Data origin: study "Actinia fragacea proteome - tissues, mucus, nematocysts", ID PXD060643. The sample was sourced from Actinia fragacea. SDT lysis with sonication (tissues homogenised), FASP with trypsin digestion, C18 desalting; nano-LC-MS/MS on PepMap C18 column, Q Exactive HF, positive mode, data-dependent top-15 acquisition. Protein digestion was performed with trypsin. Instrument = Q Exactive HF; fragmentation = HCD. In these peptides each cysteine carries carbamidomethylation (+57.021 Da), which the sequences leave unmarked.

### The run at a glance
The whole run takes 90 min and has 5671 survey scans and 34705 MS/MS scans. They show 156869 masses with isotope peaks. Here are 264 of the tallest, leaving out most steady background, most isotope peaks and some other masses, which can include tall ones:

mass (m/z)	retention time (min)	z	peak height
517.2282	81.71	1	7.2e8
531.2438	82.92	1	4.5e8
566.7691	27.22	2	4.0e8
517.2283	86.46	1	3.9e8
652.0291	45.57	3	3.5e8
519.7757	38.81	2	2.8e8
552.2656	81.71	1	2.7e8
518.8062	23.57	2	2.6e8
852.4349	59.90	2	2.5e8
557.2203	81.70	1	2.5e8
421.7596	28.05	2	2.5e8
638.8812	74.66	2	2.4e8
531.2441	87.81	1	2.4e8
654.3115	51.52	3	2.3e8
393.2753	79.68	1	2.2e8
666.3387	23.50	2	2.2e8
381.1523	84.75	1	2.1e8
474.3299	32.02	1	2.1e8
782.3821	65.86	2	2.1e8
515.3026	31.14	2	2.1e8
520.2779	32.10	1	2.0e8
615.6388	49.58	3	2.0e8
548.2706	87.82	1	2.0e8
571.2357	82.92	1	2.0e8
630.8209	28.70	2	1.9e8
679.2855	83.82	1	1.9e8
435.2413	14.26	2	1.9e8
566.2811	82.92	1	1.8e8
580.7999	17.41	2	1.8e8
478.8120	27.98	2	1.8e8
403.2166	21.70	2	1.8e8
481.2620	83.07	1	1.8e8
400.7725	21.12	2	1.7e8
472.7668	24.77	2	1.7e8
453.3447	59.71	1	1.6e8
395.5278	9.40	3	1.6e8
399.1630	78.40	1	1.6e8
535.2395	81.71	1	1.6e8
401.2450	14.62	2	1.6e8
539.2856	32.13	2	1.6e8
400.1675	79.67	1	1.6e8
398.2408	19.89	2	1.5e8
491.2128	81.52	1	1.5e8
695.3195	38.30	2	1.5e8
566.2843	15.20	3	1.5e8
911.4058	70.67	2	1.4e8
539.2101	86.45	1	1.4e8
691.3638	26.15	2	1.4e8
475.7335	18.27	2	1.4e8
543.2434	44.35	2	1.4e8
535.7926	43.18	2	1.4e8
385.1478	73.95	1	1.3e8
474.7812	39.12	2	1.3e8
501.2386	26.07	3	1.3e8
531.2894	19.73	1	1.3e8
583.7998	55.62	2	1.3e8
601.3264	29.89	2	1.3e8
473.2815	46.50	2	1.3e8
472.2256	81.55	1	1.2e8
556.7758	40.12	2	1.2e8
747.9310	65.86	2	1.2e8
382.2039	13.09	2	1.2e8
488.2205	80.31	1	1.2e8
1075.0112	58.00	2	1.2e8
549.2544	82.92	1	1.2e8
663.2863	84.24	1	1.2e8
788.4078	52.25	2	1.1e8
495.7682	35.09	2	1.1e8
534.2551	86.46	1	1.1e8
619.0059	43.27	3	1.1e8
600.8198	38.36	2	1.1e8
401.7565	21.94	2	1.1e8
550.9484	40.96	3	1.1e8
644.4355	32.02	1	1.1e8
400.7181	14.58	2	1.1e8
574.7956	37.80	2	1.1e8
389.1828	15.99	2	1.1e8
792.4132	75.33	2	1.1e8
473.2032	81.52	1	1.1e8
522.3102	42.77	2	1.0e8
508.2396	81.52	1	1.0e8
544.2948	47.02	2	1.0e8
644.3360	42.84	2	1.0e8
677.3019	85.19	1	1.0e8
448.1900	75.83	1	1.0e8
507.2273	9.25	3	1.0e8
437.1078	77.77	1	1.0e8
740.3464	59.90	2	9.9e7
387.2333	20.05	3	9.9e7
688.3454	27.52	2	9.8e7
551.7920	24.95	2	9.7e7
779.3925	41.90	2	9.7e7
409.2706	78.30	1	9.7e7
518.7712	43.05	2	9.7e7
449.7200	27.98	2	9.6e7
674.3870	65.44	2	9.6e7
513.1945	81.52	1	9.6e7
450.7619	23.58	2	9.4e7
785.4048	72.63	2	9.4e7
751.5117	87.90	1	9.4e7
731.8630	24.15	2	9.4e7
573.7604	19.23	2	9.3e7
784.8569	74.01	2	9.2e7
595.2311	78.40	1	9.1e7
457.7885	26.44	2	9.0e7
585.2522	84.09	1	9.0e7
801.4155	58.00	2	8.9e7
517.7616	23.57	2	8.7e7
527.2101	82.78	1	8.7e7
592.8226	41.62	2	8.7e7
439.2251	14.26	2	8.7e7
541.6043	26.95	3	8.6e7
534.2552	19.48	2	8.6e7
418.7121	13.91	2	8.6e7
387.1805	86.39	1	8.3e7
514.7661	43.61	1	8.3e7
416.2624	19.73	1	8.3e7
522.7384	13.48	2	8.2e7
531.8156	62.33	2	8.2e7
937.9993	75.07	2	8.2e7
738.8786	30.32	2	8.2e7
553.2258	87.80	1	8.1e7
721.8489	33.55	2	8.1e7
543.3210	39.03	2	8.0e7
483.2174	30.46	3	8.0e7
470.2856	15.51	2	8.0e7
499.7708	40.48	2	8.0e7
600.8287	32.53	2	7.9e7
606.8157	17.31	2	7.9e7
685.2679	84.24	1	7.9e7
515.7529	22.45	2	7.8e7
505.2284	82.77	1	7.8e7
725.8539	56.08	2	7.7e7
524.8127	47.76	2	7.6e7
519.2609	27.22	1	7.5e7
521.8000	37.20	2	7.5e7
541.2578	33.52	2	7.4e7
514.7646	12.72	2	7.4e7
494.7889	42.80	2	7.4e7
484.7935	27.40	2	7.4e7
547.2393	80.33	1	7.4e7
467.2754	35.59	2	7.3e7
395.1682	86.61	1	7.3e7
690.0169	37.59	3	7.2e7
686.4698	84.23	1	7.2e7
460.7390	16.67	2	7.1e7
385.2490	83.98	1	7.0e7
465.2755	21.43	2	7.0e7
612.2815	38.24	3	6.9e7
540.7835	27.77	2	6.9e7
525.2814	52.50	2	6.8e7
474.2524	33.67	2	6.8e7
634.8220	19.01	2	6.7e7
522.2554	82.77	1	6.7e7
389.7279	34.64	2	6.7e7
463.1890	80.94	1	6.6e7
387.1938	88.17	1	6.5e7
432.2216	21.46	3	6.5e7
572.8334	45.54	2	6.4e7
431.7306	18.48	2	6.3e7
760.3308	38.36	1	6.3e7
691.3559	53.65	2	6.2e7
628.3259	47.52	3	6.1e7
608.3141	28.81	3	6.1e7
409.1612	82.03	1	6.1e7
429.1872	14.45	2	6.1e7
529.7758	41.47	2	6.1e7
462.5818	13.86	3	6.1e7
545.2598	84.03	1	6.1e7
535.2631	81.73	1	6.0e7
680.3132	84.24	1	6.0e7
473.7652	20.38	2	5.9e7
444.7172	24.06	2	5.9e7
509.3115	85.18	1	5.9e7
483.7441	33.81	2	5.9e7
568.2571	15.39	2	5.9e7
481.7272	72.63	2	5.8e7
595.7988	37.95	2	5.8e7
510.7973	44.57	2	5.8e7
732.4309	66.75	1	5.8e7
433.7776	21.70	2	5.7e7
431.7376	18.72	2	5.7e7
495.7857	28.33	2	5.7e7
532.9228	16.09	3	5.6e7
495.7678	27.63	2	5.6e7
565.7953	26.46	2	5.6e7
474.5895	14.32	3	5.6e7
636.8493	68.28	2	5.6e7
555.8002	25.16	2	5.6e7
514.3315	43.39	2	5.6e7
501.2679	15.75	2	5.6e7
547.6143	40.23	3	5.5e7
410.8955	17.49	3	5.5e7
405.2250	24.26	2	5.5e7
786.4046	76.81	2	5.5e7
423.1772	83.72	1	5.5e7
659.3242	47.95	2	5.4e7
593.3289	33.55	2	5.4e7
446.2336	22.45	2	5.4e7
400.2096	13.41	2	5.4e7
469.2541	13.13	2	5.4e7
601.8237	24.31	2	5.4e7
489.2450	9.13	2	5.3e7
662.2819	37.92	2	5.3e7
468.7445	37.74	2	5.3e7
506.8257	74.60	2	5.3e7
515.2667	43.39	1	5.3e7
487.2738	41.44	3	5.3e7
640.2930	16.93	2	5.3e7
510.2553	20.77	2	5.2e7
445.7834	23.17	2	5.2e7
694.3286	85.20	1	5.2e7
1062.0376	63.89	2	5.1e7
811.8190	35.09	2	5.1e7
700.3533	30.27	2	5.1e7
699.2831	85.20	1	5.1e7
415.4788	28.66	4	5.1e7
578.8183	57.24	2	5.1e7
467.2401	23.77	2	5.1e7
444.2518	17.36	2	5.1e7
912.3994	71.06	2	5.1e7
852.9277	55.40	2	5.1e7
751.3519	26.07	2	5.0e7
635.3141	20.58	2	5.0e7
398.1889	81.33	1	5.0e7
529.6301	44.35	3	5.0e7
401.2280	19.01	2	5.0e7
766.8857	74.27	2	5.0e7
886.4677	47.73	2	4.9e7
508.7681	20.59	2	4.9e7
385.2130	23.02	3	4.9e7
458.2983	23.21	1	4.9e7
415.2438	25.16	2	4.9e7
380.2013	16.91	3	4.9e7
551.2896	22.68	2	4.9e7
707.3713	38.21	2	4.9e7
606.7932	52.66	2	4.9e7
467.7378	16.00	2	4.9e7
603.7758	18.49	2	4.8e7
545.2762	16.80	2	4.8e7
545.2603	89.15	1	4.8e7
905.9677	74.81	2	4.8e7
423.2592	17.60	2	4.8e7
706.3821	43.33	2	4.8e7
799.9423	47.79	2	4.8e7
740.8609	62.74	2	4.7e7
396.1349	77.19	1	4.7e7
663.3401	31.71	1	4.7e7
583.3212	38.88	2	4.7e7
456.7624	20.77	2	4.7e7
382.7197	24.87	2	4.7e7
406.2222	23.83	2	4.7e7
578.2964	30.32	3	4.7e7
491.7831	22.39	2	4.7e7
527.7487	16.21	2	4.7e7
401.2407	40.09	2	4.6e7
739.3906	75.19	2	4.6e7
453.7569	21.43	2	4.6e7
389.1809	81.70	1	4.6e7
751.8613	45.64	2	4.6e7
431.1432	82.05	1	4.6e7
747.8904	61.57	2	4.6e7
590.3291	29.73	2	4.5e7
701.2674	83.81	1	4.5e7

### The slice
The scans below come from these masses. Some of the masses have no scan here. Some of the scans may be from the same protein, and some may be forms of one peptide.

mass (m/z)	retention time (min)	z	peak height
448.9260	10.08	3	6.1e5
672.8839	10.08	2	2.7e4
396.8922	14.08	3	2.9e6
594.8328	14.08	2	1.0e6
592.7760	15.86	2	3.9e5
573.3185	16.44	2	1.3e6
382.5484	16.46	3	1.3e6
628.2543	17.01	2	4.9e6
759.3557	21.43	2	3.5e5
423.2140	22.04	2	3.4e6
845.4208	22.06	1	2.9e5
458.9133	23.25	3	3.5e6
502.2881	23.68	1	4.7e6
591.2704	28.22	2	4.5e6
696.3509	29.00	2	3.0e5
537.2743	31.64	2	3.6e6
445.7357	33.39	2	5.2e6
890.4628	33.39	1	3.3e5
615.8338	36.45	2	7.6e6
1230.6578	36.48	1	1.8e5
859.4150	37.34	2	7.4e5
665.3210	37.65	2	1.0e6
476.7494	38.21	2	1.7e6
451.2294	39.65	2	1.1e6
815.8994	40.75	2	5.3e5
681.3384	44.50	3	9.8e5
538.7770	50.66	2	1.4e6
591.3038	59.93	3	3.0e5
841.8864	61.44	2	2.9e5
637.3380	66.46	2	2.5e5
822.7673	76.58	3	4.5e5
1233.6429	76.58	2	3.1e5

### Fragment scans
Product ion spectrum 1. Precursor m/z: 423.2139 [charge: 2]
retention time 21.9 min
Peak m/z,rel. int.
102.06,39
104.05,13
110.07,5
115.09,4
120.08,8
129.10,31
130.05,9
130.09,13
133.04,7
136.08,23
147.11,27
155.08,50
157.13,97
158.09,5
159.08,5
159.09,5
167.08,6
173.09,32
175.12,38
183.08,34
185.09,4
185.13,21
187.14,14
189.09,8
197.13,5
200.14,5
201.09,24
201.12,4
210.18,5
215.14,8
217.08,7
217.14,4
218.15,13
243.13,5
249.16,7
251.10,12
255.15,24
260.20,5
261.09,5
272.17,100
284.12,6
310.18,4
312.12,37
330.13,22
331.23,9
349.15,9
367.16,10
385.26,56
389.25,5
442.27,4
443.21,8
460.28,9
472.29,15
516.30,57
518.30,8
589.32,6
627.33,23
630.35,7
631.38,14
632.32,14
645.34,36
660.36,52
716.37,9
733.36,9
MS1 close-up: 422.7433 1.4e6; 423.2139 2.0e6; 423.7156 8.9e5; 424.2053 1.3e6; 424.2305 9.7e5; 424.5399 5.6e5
Assignment: EAEMLPR, 99%
Peak identities: a1 = 102.06; Imm-M = 104.05; y1-NH3 = 158.09; a2 = 173.09; y1 = 175.12; b2-H2O = 183.08; b2 = 201.09; y2-NH3 = 255.15; int. EM = 261.09; y2 = 272.17; b3-H2O = 312.12; b3 = 330.13; y3 = 385.26; y4 = 516.30; y5-H2O = 627.33; y5 = 645.34; y6 = 716.37

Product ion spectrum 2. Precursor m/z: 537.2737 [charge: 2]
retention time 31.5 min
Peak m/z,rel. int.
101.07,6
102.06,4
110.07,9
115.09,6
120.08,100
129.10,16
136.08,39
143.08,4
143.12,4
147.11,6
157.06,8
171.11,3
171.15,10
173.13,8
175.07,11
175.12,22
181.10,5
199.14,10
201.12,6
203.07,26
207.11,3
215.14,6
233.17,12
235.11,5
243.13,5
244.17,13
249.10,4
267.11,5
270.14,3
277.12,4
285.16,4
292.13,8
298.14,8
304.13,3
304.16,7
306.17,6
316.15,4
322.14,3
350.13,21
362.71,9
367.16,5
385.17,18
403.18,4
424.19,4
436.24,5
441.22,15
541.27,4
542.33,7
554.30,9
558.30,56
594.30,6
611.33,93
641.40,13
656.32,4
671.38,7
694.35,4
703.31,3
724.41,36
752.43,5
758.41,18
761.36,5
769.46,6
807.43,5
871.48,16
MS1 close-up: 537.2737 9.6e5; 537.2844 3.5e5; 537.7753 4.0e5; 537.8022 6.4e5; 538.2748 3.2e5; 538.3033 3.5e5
Assignment: SDFLGLHER, 99%
Peak identities: Imm-E = 102.06; Imm-H = 110.07; Imm-F = 120.08; int. LG-CO = 143.12; int. LG = 171.11; a2 = 175.07; y1 = 175.12; b2 = 203.07; int. HE-H2O = 249.10; int. HE = 267.11; y2 = 304.16; y5++ = 306.17; a3 = 322.14; b3 = 350.13; y6++ = 362.71; y3-NH3 = 424.19; y7++ = 436.24; y3 = 441.22; y4 = 554.30; y5-NH3 = 594.30; y5 = 611.33; y6 = 724.41; y7 = 871.48

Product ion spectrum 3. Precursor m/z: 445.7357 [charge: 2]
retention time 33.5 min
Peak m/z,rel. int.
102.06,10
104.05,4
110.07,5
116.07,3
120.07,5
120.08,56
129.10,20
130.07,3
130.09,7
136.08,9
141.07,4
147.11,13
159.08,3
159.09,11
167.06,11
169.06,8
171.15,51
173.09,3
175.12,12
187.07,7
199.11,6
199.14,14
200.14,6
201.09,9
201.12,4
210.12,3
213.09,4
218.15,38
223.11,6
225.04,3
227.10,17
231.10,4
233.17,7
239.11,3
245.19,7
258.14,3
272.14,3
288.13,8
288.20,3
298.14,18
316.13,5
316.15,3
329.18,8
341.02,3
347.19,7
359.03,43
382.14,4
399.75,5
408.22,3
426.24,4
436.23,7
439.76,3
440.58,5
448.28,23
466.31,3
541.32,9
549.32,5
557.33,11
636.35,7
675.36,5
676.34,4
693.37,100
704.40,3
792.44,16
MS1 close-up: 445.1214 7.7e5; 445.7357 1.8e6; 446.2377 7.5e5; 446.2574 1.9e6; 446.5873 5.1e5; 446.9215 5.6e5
Assignment: EGFLPEAK, 99%
Peak identities: a1 = 102.06; Imm-F = 120.08; y1-H2O = 129.10; y1-NH3 = 130.09; y1 = 147.11; a2 = 159.08; b2-H2O = 169.06; b2 = 187.07; y2-H2O = 200.14; y2-NH3 = 201.12; y2 = 218.15; int. PEA = 298.14; b3-H2O = 316.13; y3-H2O = 329.18; y3 = 347.19; y4-H2O = 426.24; y5 = 557.33; y6 = 704.40

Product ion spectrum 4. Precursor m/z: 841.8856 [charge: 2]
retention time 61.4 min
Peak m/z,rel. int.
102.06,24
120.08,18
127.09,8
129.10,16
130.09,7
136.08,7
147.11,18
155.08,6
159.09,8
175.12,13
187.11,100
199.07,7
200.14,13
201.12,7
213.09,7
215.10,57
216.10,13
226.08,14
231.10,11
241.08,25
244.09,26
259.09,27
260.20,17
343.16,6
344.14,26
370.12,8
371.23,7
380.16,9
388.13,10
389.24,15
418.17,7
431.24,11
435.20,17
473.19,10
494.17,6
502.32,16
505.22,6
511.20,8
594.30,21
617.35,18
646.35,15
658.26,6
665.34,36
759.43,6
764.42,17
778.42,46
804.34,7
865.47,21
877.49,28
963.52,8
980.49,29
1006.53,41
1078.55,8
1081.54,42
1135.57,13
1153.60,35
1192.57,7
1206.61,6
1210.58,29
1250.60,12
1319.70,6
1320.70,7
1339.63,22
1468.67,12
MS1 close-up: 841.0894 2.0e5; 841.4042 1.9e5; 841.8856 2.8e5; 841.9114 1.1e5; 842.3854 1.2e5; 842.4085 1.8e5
Assignment: DVEEETDTFDLEIK, 99%
Peak identities: Imm-E = 102.06; Imm-F = 120.08; y1-H2O = 129.10; y1-NH3 = 130.09; y1 = 147.11; a2 = 187.11; int. ET-H2O = 213.09; b2 = 215.10; int. ET = 231.10; int. EE-H2O = 241.08; int. EE = 259.09; y2 = 260.20; b3 = 344.14; int. EEE-H2O = 370.12; y3-H2O = 371.23; int. EEE = 388.13; y3 = 389.24; b4 = 473.19; y4 = 502.32; y5 = 617.35; y6 = 764.42; y7 = 865.47; y8 = 980.49; y9 = 1081.54; y10-H2O = 1192.57; y10 = 1210.58; y11 = 1339.63; y12 = 1468.67

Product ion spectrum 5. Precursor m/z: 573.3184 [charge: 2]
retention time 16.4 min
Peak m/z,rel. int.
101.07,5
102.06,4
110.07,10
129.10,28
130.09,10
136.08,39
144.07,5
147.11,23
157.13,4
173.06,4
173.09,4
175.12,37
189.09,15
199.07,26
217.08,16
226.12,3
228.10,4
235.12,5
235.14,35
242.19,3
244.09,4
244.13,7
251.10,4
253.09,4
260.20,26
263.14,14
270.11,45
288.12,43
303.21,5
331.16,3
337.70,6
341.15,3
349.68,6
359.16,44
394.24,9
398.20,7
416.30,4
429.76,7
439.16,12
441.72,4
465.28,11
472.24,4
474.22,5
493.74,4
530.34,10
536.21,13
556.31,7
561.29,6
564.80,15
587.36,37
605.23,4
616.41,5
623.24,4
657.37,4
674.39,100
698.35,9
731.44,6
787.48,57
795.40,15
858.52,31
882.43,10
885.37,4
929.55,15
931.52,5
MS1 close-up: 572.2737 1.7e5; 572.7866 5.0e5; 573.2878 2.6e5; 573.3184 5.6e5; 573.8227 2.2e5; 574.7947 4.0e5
Assignment: DTAALSGGGIKR, 99%
Peak identities: int. TA = 173.09; y1 = 175.12; a2 = 189.09; b2-H2O = 199.07; b2 = 217.08; int. TAA-H2O = 226.12; int. IK = 242.19; int. TAA = 244.13; b3-H2O = 270.11; b3 = 288.12; y2 = 303.21; a4 = 331.16; y7++ = 337.70; b4-H2O = 341.15; b4 = 359.16; y8++ = 394.24; y3 = 416.30; y9++ = 429.76; y10++ = 465.28; b5 = 472.24; y5 = 530.34; p-NH3++ = 564.80; y6 = 587.36; y7-NH3 = 657.37; y7 = 674.39; y8 = 787.48; y9 = 858.52; y10 = 929.55

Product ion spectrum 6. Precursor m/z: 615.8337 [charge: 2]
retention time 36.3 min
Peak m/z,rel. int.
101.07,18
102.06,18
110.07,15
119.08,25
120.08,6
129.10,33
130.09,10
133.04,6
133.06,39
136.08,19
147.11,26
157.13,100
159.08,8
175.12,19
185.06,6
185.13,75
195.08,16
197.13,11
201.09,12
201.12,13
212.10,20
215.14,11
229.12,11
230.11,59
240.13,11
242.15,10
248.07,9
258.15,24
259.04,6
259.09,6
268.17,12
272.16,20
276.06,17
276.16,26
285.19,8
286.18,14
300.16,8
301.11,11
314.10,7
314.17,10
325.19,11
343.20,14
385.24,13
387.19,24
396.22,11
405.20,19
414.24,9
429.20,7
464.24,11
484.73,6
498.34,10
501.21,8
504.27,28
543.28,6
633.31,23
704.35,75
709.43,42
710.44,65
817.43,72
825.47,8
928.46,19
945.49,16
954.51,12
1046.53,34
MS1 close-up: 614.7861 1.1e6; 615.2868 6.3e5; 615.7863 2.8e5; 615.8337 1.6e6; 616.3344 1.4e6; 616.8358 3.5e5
Assignment: ALTQLAEVEEK, 99%
Peak identities: Imm-Q = 101.07; Imm-E = 102.06; y1-H2O = 129.10; y1-NH3 = 130.09; y1 = 147.11; a2 = 157.13; b2 = 185.13; int. LT-H2O = 197.13; int. AE = 201.09; int. EV-CO = 201.12; int. TQ-H2O = 212.10; int. LT = 215.14; int. EV = 229.12; int. TQ = 230.11; int. QL = 242.15; y2-H2O = 258.15; int. EE = 259.09; b3-H2O = 268.17; y2 = 276.16; b3 = 286.18; int. AEV = 300.16; int. LAE = 314.17; int. LTQ-H2O = 325.19; int. LTQ = 343.20; y3-H2O = 387.19; b4-H2O = 396.22; y3 = 405.20; b4 = 414.24; int. AEVE = 429.20; y8-H2O++ = 464.24; y4 = 504.27; y5 = 633.31; y6 = 704.35; y7 = 817.43; y8-NH3 = 928.46; y8 = 945.49; y9 = 1046.53

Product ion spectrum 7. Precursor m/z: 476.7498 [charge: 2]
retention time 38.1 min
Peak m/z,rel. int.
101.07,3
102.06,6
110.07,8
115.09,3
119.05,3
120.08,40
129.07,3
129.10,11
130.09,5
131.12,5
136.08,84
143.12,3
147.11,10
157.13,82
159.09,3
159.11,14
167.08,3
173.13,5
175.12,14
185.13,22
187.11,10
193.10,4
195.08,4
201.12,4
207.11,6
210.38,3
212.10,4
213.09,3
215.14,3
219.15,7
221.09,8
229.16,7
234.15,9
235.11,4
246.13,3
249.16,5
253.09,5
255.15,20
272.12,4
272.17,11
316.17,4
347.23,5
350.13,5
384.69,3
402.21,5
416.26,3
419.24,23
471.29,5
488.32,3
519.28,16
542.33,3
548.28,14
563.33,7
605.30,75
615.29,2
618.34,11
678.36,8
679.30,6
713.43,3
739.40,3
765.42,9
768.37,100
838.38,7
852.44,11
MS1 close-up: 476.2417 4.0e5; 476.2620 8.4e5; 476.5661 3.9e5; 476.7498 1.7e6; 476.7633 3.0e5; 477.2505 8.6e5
Assignment: ALYGEFPR, 99%
Peak identities: Imm-E = 102.06; Imm-F = 120.08; Imm-Y = 136.08; a2 = 157.13; y1 = 175.12; b2 = 185.13; int. YG-CO = 193.10; int. YG = 221.09; y2-NH3 = 255.15; y2 = 272.17; int. YGE = 350.13; y6++ = 384.69; y3-NH3 = 402.21; y3 = 419.24; y4 = 548.28; y5 = 605.30; y6 = 768.37

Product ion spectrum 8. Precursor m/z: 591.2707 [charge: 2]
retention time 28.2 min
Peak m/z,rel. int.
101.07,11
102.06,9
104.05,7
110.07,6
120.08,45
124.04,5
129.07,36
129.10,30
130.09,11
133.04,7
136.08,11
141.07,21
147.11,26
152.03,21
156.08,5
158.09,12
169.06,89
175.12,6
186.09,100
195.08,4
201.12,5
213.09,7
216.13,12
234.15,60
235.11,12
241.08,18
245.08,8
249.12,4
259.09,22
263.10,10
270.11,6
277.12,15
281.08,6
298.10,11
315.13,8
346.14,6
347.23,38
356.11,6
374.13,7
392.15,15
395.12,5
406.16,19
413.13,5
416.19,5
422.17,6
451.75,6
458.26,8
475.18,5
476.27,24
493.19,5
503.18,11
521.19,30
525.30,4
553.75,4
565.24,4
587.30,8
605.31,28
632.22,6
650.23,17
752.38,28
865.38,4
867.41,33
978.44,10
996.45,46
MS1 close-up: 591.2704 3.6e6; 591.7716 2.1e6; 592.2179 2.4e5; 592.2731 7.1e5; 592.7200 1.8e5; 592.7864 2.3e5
Assignment: GQEDFEEISK, 99%
Peak identities: Imm-Q = 101.07; Imm-E = 102.06; Imm-F = 120.08; y1-H2O = 129.10; y1-NH3 = 130.09; y1 = 147.11; a2 = 158.09; b2-NH3 = 169.06; b2 = 186.09; int. IS = 201.12; y2-H2O = 216.13; y2 = 234.15; int. DF-CO = 235.11; int. EE-H2O = 241.08; int. ED = 245.08; int. FE-CO = 249.12; int. EE = 259.09; int. DF = 263.10; int. FE = 277.12; b3-NH3 = 298.10; b3 = 315.13; y3 = 347.23; int. EDF-H2O = 374.13; int. EDF = 392.15; int. FEE = 406.16; b4-NH3 = 413.13; y4-H2O = 458.26; y4 = 476.27; int. EDFE = 521.19; y9-H2O++ = 553.75; y5-H2O = 587.30; y5 = 605.31; y6 = 752.38; y7 = 867.41; y8-H2O = 978.44; y8 = 996.45

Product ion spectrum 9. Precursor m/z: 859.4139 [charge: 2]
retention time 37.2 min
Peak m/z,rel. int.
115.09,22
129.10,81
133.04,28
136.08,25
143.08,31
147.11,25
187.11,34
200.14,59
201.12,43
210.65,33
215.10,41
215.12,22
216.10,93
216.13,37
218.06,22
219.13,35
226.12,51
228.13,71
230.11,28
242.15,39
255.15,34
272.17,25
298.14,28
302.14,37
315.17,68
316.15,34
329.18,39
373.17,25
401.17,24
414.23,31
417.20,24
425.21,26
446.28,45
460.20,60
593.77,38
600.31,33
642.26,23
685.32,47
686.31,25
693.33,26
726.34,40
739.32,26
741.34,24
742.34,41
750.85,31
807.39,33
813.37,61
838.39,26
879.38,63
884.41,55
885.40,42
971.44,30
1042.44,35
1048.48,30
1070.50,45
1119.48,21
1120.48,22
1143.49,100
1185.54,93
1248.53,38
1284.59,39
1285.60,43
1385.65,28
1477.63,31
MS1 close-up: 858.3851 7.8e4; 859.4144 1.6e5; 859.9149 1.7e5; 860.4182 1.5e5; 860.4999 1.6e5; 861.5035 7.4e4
Assignment: SKDEPQGAASVDVTNLS, 99%
Peak identities: y2-H2O = 201.12; b2 = 216.13; y2 = 219.13; int. AAS = 230.11; int. SVD = 302.14; y3-H2O = 315.17; y3-NH3 = 316.15; int. TNL = 329.18; int. KDE = 373.17; y4-NH3 = 417.20; int. PQGAA = 425.21; b4 = 460.20; b6 = 685.32; b14++ = 693.33; b15-H2O++ = 741.34; b7 = 742.34; y16-NH3++ = 807.39; b8 = 813.37; b9 = 884.41; b10 = 971.44; b11 = 1070.50; b12 = 1185.54; b13 = 1284.59; b13 isotope = 1285.60; b14 = 1385.65

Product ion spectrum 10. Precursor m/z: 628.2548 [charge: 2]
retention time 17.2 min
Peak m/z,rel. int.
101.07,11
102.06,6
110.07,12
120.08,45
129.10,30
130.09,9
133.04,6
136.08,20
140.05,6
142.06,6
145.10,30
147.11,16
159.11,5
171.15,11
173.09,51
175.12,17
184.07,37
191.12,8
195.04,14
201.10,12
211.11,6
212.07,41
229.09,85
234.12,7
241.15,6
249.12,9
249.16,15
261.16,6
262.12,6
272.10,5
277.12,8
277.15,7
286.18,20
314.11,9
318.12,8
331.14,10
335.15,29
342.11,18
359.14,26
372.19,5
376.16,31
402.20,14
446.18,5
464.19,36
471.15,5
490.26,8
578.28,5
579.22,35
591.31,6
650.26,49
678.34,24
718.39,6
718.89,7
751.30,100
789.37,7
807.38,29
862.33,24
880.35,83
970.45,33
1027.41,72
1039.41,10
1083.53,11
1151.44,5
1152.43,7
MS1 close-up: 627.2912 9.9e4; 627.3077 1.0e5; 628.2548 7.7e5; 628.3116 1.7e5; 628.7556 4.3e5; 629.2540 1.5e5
Assignment: NNFETAEDCR, 70%; alternatively something else, 30%
Peak identities: Imm-E = 102.06; Imm-F = 120.08; Imm-C(cam) = 133.04; int. TA-CO = 145.10; int. TA = 173.09; y1 = 175.12; a2 = 201.10; b2-NH3 = 212.07; b2 = 229.09; int. NF-CO = 234.12; int. FE-CO = 249.12; int. NF = 262.12; int. FE = 277.12; y2-NH3 = 318.12; y2 = 335.15; b3-NH3 = 359.14; b3 = 376.16; y4 = 579.22; y5 = 650.26; y6 = 751.30; y7-H2O = 862.33; y7 = 880.35; y8 = 1027.41

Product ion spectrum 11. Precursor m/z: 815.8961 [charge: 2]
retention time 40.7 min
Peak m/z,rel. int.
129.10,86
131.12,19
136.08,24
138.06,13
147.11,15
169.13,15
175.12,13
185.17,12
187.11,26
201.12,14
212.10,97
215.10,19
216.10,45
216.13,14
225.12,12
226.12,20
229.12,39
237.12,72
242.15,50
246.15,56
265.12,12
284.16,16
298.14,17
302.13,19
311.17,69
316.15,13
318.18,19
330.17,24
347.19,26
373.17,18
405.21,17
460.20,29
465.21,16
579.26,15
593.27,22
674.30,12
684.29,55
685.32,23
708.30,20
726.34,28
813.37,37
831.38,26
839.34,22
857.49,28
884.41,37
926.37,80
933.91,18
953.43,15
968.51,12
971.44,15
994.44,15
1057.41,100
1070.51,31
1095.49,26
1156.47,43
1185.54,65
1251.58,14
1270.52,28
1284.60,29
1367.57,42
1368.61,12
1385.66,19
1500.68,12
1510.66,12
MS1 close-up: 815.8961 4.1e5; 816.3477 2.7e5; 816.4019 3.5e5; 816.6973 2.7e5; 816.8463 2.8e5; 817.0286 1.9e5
Relative to scan 9, the neutral mass is about 87.04 Da lighter. Recurring here: scan 9's b6, b8, b9, b10, b11, b12, b13 and b14.
Assignment: SKDEPQGAASVDVTNL, 90%
Peak identities: b2 = 216.13; y2-NH3 = 229.12; y2 = 246.15; int. DVT-H2O = 298.14; int. SVD = 302.13; int. DVT = 316.15; y3-NH3 = 330.17; y3 = 347.19; int. KDE = 373.17; b4 = 460.20; b12++ = 593.27; b6 = 685.32; b8 = 813.37; b9 = 884.41; b10-H2O = 953.43; b10 = 971.44; b11 = 1070.51; b12 = 1185.54; b13 = 1284.60; b14-NH3 = 1368.61; b14 = 1385.66

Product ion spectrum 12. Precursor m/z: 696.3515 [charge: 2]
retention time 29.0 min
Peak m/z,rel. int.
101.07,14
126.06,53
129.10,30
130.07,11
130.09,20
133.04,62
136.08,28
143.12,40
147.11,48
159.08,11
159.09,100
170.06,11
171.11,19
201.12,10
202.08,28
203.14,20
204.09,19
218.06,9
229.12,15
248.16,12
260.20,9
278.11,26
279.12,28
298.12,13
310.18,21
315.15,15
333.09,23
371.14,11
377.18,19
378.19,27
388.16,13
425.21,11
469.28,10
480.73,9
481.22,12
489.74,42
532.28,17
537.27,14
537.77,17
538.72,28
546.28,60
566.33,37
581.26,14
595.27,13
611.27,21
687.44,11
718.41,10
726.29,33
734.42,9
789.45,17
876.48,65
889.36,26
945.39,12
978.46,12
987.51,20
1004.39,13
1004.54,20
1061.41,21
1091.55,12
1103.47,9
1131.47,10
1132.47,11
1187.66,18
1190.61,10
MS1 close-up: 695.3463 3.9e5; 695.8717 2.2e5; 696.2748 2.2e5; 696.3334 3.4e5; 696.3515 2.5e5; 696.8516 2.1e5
Assignment: SNWQSAQQTLTK, 99%
Peak identities: Imm-Q = 101.07; y1-H2O = 129.10; y1-NH3 = 130.09; y1 = 147.11; Imm-W = 159.09; b2 = 202.08; y2 = 248.16; b3-NH3 = 371.14; b3 = 388.16; y6 = 718.41; y7 = 789.45; y8 = 876.48; y9-NH3 = 987.51; y9 = 1004.54; y10 = 1190.61

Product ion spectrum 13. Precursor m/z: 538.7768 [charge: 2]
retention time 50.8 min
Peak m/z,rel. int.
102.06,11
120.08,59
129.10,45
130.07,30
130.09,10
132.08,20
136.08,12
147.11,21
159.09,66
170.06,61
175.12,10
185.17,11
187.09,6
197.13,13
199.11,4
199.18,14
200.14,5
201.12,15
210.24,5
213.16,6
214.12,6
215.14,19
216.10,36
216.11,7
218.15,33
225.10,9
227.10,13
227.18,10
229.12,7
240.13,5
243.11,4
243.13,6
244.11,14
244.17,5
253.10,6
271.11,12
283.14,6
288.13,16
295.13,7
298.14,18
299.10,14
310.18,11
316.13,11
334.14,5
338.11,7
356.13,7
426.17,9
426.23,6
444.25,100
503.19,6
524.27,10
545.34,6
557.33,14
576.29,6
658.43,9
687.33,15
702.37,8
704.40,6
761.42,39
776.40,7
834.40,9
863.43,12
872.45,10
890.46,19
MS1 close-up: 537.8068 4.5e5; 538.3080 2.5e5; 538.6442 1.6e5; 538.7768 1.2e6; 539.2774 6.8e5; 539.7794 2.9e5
Against scan 3, this peptide measures about 186.08 Da heavier. Shared peaks include that scan's y1, y2, y5 and y6.
Assignment: WEGFLPEAK, 99%
Peak identities: Imm-E = 102.06; Imm-F = 120.08; y1-H2O = 129.10; y1-NH3 = 130.09; y1 = 147.11; Imm-W = 159.09; int. PE-CO = 199.11; y2-H2O = 200.14; y2-NH3 = 201.12; y2 = 218.15; int. PE = 227.10; a2 = 288.13; int. PEA = 298.14; b2 = 316.13; int. EGF = 334.14; y4-H2O = 426.23; y4 = 444.25; y5 = 557.33; y6 = 704.40; y7 = 761.42; y8-H2O = 872.45; y8 = 890.46

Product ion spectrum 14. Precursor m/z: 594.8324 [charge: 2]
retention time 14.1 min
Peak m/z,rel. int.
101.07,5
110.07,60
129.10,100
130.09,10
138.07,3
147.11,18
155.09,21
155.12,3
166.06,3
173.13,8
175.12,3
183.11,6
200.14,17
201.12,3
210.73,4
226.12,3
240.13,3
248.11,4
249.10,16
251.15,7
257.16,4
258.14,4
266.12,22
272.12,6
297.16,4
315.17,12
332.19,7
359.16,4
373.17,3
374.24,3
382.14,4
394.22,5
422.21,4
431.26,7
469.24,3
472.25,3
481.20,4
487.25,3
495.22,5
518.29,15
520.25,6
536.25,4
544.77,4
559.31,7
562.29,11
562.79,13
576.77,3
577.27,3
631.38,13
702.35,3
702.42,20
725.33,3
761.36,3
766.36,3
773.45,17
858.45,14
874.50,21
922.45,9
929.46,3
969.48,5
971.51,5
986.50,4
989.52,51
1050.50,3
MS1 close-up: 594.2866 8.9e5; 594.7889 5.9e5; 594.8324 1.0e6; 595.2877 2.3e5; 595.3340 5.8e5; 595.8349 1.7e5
Assignment: AKDTAALSGGGIK, 99%
Peak identities: y1-H2O = 129.10; y1-NH3 = 130.09; y1 = 147.11; b2-NH3 = 183.11; b2 = 200.14; int. LSG-H2O = 240.13; int. LSG = 258.14; b3-H2O = 297.16; b3 = 315.17; int. DTAA = 359.16; y4 = 374.24; y5 = 431.26; b5-H2O = 469.24; b5 = 487.25; y6 = 518.29; y12++ = 559.31; y7 = 631.38; y8 = 702.42; y9 = 773.45; y10 = 874.50; b11 = 929.46; y11-H2O = 971.51; y11 = 989.52

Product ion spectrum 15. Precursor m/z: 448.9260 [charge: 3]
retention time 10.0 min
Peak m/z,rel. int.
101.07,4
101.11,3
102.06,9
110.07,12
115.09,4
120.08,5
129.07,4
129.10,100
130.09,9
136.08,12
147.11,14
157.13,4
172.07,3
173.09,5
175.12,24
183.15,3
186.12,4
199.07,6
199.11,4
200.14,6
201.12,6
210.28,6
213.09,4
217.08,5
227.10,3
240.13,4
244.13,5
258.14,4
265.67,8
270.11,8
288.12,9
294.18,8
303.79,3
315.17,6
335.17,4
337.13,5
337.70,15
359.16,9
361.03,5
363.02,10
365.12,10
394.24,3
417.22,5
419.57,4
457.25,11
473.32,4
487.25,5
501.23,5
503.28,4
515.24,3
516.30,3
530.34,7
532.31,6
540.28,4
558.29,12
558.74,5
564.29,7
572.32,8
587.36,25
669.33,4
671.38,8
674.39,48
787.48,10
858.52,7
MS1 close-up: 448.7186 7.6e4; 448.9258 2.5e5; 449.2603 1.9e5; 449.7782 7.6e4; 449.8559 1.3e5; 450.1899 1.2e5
Relative to scan 14, the neutral mass is about 156.11 Da heavier. Shared peaks include that scan's b2, b3 and b5. Shifted by that mass: scan 14's y4 to 530.34 (y5 here), y5 to 587.36 (y6 here), y6 to 674.39 (y7 here), y7 to 787.48 (y8 here), y8 to 858.52 (y9 here).
Assignment: AKDTAALSGGGIKR, 99%
Peak identities: Imm-K = 101.11; int. GGG = 172.07; y1 = 175.12; b2 = 200.14; int. LSG-H2O = 240.13; b5++ = 244.13; int. LSG = 258.14; y5++ = 265.67; int. DTA-H2O = 270.11; int. DTA = 288.12; y6++ = 294.18; b3 = 315.17; y7++ = 337.70; int. DTAA = 359.16; y8++ = 394.24; y4 = 473.32; b5 = 487.25; y5 = 530.34; b6-H2O = 540.28; b6 = 558.29; y6 = 587.36; y7 = 674.39; y8 = 787.48; y9 = 858.52

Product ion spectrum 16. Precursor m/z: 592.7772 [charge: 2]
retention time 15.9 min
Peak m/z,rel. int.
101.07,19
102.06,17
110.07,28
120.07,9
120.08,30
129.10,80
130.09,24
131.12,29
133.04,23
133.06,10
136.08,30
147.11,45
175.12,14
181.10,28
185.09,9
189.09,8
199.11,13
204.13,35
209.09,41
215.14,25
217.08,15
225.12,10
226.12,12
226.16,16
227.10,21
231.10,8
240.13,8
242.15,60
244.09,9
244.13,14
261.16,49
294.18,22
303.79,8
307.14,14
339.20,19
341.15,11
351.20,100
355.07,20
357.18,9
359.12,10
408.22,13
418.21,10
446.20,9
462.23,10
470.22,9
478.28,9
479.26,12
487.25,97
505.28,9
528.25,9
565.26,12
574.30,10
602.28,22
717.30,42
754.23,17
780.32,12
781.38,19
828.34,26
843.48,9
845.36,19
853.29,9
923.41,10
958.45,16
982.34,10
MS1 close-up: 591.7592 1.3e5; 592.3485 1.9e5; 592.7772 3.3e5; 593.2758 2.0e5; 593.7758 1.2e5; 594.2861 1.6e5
Assignment: EPLQDDPENK, 99%
Peak identities: Imm-Q = 101.07; a1 = 102.06; y1-H2O = 129.10; y1-NH3 = 130.09; y1 = 147.11; a2 = 199.11; b2-H2O = 209.09; b2 = 227.10; y2-NH3 = 244.13; y2 = 261.16; int. PLQ = 339.20; int. PEN = 341.15; int. LQD = 357.18; int. QDD = 359.12; y4-NH3 = 470.22; y4 = 487.25; y9++ = 528.25; b5-H2O = 565.26; y5 = 602.28; y6 = 717.30; y7-NH3 = 828.34; y7 = 845.36; y8 = 958.45

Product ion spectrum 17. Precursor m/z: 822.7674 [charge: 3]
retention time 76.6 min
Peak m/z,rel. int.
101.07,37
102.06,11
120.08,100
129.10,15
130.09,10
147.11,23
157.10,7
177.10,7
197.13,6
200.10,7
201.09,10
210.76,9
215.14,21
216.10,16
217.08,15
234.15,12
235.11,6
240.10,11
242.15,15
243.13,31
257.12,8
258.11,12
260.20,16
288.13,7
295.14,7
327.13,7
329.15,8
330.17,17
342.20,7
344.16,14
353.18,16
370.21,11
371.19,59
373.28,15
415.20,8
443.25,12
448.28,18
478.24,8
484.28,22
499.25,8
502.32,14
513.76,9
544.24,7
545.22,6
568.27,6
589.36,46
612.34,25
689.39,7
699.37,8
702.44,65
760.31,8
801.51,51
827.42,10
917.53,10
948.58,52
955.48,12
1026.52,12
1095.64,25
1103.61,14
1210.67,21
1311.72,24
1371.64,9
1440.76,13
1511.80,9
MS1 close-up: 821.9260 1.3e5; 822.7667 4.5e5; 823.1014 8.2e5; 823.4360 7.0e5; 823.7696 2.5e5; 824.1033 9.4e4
Assignment: IEQLQSQQAETDFFVLSELLK, 99%
Peak identities: Imm-Q = 101.07; Imm-E = 102.06; Imm-F = 120.08; y1-H2O = 129.10; y1-NH3 = 130.09; y1 = 147.11; int. QA = 200.10; int. AE = 201.09; a2 = 215.14; int. QS = 216.10; int. TD = 217.08; int. EQ-H2O = 240.10; int. QL = 242.15; b2 = 243.13; int. QQ = 257.12; int. EQ = 258.11; y2 = 260.20; int. FF = 295.14; int. QAE = 329.15; int. LSE = 330.17; int. QSQ = 344.16; b3-H2O = 353.18; int. QLQ = 370.21; b3 = 371.19; y3 = 373.28; int. SQQA = 415.20; int. LSEL = 443.25; b4 = 484.28; int. EQLQ = 499.25; y4 = 502.32; y5 = 589.36; b5 = 612.34; b6 = 699.37; y6 = 702.44; y7 = 801.51; b7 = 827.42; y8 = 948.58; b8 = 955.48; b9 = 1026.52; y9 = 1095.64; y10 = 1210.67; y11 = 1311.72; b12 = 1371.64; y12 = 1440.76; y13 = 1511.80

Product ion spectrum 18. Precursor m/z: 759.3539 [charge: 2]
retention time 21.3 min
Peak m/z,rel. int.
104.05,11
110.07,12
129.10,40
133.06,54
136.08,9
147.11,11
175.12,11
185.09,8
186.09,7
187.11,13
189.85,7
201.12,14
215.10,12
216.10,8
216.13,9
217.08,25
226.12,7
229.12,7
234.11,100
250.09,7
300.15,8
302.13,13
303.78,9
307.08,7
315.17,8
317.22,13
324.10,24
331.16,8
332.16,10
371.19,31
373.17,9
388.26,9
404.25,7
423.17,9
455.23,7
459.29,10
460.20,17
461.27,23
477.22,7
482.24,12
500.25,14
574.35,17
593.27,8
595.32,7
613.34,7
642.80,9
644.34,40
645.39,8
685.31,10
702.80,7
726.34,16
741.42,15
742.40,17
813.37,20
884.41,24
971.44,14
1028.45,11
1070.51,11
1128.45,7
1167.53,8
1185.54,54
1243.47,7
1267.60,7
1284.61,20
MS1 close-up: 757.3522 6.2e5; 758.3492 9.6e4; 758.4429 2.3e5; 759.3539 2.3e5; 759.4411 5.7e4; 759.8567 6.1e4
Relative to scan 11, the neutral mass is about 113.08 Da lighter. The peaks in common include scan 11's b6, b8, b9, b10, b11, b12, b12++ and b13. Shifted by that mass: that scan's y2 to 133.06 (y1 here), y3 to 234.11 (y2 here).
Assignment: SKDEPQGAASVDVTN, 90%
Peak identities: y1 = 133.06; int. QG = 186.09; int. SV = 187.11; int. VT = 201.12; int. VD = 215.10; y2-H2O = 216.10; b2 = 216.13; y2-NH3 = 217.08; int. PQ = 226.12; y2 = 234.11; int. SVD = 302.13; y3-H2O = 315.17; b3 = 331.16; int. KDE = 373.17; b4 = 460.20; b10-H2O++ = 477.22; b12++ = 593.27; b13++ = 642.80; b6 = 685.31; b8 = 813.37; b9 = 884.41; b10 = 971.44; b11 = 1070.51; b12-H2O = 1167.53; b12 = 1185.54; b13 = 1284.61

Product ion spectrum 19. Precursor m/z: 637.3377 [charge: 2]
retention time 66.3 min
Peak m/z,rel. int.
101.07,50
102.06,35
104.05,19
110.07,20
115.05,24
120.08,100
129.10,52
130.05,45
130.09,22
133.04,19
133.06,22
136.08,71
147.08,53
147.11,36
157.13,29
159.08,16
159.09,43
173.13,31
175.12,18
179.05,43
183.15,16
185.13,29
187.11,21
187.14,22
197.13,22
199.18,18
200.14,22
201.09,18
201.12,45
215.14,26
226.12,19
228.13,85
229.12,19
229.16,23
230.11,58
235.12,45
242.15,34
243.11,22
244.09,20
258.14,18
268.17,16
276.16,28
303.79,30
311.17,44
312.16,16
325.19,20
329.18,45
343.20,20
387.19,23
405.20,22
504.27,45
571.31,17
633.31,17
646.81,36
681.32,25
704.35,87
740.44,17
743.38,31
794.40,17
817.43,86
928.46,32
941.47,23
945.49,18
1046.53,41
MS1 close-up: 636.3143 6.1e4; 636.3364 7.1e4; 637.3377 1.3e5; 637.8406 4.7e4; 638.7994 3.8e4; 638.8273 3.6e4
Against scan 6, this peptide measures about 43.01 Da heavier. Recurring here: that scan's y2, y3, y4, y5, y6, y7, y8 and y9. Shifted by that mass: that scan's b2 to 228.13, b3 to 329.18.
Assignment: [Carbamyl]-ALTQLAEVEEK, 90%
Peak identities: Imm-Q = 101.07; Imm-E = 102.06; b1 = 115.05; y1-H2O = 129.10; y1-NH3 = 130.09; y1 = 147.11; a2 = 200.14; b2 = 228.13; y2-H2O = 258.14; y2 = 276.16; b3-H2O = 311.17; int. LTQ-H2O = 325.19; b3 = 329.18; int. LTQ = 343.20; y3-H2O = 387.19; y3 = 405.20; y4 = 504.27; y10-H2O++ = 571.31; y5 = 633.31; y6 = 704.35; y7 = 817.43; y8-NH3 = 928.46; y8 = 945.49; y9 = 1046.53

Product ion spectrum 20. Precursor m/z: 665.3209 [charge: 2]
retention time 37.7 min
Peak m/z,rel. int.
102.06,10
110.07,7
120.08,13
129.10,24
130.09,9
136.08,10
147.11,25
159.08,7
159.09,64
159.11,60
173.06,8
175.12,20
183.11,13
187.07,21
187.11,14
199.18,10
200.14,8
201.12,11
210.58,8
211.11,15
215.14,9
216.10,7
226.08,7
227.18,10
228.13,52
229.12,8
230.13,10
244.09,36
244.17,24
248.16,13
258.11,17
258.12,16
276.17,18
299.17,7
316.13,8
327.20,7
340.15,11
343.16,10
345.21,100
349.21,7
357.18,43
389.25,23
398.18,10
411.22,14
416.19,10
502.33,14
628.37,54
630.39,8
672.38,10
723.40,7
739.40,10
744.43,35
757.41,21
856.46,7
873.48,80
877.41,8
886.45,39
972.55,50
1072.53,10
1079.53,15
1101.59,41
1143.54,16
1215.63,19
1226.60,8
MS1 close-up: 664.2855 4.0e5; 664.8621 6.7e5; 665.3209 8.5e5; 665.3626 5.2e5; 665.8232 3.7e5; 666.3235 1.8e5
Assignment: SVGDTM[Oxidation]FNLTTK, 90%
Peak identities: Imm-F = 120.08; y1-H2O = 129.10; y1-NH3 = 130.09; y1 = 147.11; a2 = 159.11; b2 = 187.11; y2 = 248.16; y3 = 349.21; y6 = 723.40; y10-CH4SO = 1079.53; y10 = 1143.54

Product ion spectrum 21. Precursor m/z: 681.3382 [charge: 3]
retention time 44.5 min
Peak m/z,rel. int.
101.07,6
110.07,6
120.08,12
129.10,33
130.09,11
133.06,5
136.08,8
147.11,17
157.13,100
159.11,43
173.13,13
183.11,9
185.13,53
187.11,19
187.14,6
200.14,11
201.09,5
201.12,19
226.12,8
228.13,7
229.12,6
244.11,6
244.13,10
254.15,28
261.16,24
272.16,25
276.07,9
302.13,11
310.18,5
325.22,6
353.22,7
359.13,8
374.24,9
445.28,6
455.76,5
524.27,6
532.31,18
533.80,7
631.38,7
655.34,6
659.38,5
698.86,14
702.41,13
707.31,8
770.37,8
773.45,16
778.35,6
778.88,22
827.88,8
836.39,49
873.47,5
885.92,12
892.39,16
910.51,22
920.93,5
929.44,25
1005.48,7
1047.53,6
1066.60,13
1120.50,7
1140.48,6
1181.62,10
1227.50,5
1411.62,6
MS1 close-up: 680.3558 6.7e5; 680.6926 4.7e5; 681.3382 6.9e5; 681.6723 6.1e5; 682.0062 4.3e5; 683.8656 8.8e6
Assignment: ALSVDCSQDGVHAAVSALNK, 99%
Peak identities: Imm-Q = 101.07; Imm-H = 110.07; y1-H2O = 129.10; y1-NH3 = 130.09; y1 = 147.11; a2 = 157.13; int. SV-CO = 159.11; int. LS-CO = 173.13; int. LS-H2O = 183.11; b2 = 185.13; int. SV = 187.11; int. LN-CO = 200.14; int. LS = 201.12; int. LN = 228.13; y2-NH3 = 244.13; b3-H2O = 254.15; y2 = 261.16; b3 = 272.16; int. DC = 276.07; int. SVD = 302.13; b4-H2O = 353.22; y3 = 374.24; y4 = 445.28; y9++ = 455.76; y5 = 532.31; y11++ = 533.80; y6 = 631.38; y13++ = 655.34; y14++ = 698.86; y7 = 702.41; y15-NH3++ = 770.37; y8 = 773.45; y15++ = 778.88; y16-NH3++ = 827.88; y16++ = 836.39; y17++ = 885.92; y9 = 910.51; y18-NH3++ = 920.93; y18++ = 929.44; y11 = 1066.60; y12 = 1181.62; b14 = 1411.62

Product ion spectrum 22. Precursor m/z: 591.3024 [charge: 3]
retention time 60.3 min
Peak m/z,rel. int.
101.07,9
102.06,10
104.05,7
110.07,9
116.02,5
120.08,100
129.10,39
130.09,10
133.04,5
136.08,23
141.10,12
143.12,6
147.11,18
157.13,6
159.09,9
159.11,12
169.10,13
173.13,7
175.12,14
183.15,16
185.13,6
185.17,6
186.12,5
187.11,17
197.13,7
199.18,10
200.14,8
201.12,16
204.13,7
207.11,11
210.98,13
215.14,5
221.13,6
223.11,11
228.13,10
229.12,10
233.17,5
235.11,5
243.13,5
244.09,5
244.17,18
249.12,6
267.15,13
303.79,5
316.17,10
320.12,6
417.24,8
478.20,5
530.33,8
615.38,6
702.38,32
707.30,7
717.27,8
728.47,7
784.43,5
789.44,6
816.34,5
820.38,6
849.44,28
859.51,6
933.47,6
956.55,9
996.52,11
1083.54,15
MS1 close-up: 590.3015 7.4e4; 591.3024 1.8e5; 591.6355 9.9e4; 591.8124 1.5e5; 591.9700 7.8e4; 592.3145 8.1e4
Assignment: IPCGECVPMLIQAGVK, 90%
Peak identities: Imm-Q = 101.07; Imm-E = 102.06; Imm-M = 104.05; y1-H2O = 129.10; y1-NH3 = 130.09; Imm-C(cam) = 133.04; y1 = 147.11; a2 = 183.15; y6 = 615.38; b6 = 717.27; y7 = 728.47; b7 = 816.34; y8 = 859.51; y9 = 956.55
Another precursor seems to contribute: VSFFGDLNVGK, 2+, precursor 591.81. Ions: b2 = 187.11; y2 = 204.13; y4 = 417.24; y5 = 530.33; y7 = 702.38; y8 = 849.44; y9 = 996.52; y10 = 1083.54

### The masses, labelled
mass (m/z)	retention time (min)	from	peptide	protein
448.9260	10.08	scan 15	AKDTAALSGGGIKR	Sorting nexin-2 (A0A6P8IA27)
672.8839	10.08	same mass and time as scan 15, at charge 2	AKDTAALSGGGIKR	Sorting nexin-2 (A0A6P8IA27)
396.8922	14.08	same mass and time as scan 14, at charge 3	AKDTAALSGGGIK	Sorting nexin-2 (A0A6P8IA27)
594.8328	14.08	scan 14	AKDTAALSGGGIK	Sorting nexin-2 (A0A6P8IA27)
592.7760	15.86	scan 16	EPLQDDPENK	dCMP deaminase (A0A6P8H219)
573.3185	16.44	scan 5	DTAALSGGGIKR	Sorting nexin-2 (A0A6P8IA27)
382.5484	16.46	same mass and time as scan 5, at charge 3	DTAALSGGGIKR	Sorting nexin-2 (A0A6P8IA27)
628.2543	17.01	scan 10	NNFETAEDCR (uncertain)	-
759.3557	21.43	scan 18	SKDEPQGAASVDVTN	Sorting nexin-2 (A0A6P8IA27)
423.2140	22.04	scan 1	EAEMLPR	Sorting nexin-2 (A0A6P8IA27)
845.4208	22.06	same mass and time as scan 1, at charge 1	EAEMLPR	Sorting nexin-2 (A0A6P8IA27)
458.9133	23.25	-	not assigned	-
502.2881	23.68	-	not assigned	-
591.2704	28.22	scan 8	GQEDFEEISK	Sorting nexin-2 (A0A6P8IA27)
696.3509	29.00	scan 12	SNWQSAQQTLTK	Sorting nexin-2 (A0A6P8IA27)
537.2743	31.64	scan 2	SDFLGLHER	Sorting nexin-2 (A0A6P8IA27)
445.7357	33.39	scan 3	EGFLPEAK	Sorting nexin-2 (A0A6P8IA27)
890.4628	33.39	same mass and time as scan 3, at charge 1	EGFLPEAK	Sorting nexin-2 (A0A6P8IA27)
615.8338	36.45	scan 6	ALTQLAEVEEK	Sorting nexin-2 (A0A6P8IA27)
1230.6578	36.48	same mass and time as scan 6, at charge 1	ALTQLAEVEEK	Sorting nexin-2 (A0A6P8IA27)
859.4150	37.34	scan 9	SKDEPQGAASVDVTNLS	Sorting nexin-2 (A0A6P8IA27)
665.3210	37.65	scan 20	SVGDTM[Oxidation]FNLTTK	Sorting nexin-2 (A0A6P8IA27)
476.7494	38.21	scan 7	ALYGEFPR	dCMP deaminase (A0A6P8H219)
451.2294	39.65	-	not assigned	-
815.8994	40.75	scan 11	SKDEPQGAASVDVTNL	Sorting nexin-2 (A0A6P8IA27)
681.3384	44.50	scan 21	ALSVDCSQDGVHAAVSALNK	dCMP deaminase (A0A6P8H219)
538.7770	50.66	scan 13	WEGFLPEAK	Sorting nexin-2 (A0A6P8IA27)
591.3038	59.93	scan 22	IPCGECVPMLIQAGVK	a variant or close relative of dCMP deaminase (A0A6P8H219)
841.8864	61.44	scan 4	DVEEETDTFDLEIK	Sorting nexin-2 (A0A6P8IA27)
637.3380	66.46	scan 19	[Carbamyl]-ALTQLAEVEEK	Sorting nexin-2 (A0A6P8IA27)
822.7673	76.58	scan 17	IEQLQSQQAETDFFVLSELLK	Sorting nexin-2 (A0A6P8IA27)
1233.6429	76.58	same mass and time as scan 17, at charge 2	IEQLQSQQAETDFFVLSELLK	Sorting nexin-2 (A0A6P8IA27)

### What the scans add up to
- Scans 1, 2, 3, 4, 5, 6, 8, 9, 11, 12, 13, 14, 15, 17, 18, 19 and 20: 16 peptides of Sorting nexin-2 (LOC116297462, A0A6P8IA27, Actinia tenebrosa). These scans cover residues 68-84, 106-119, 159-167, 237-257, 261-272, 337-368, 389-400, 434-443 and 482-490 of its 493 residues.
- Scans 7, 16, 21 and 22: 4 peptides of dCMP deaminase (LOC116286949, A0A6P8H219, Actinia tenebrosa) or of its close relatives.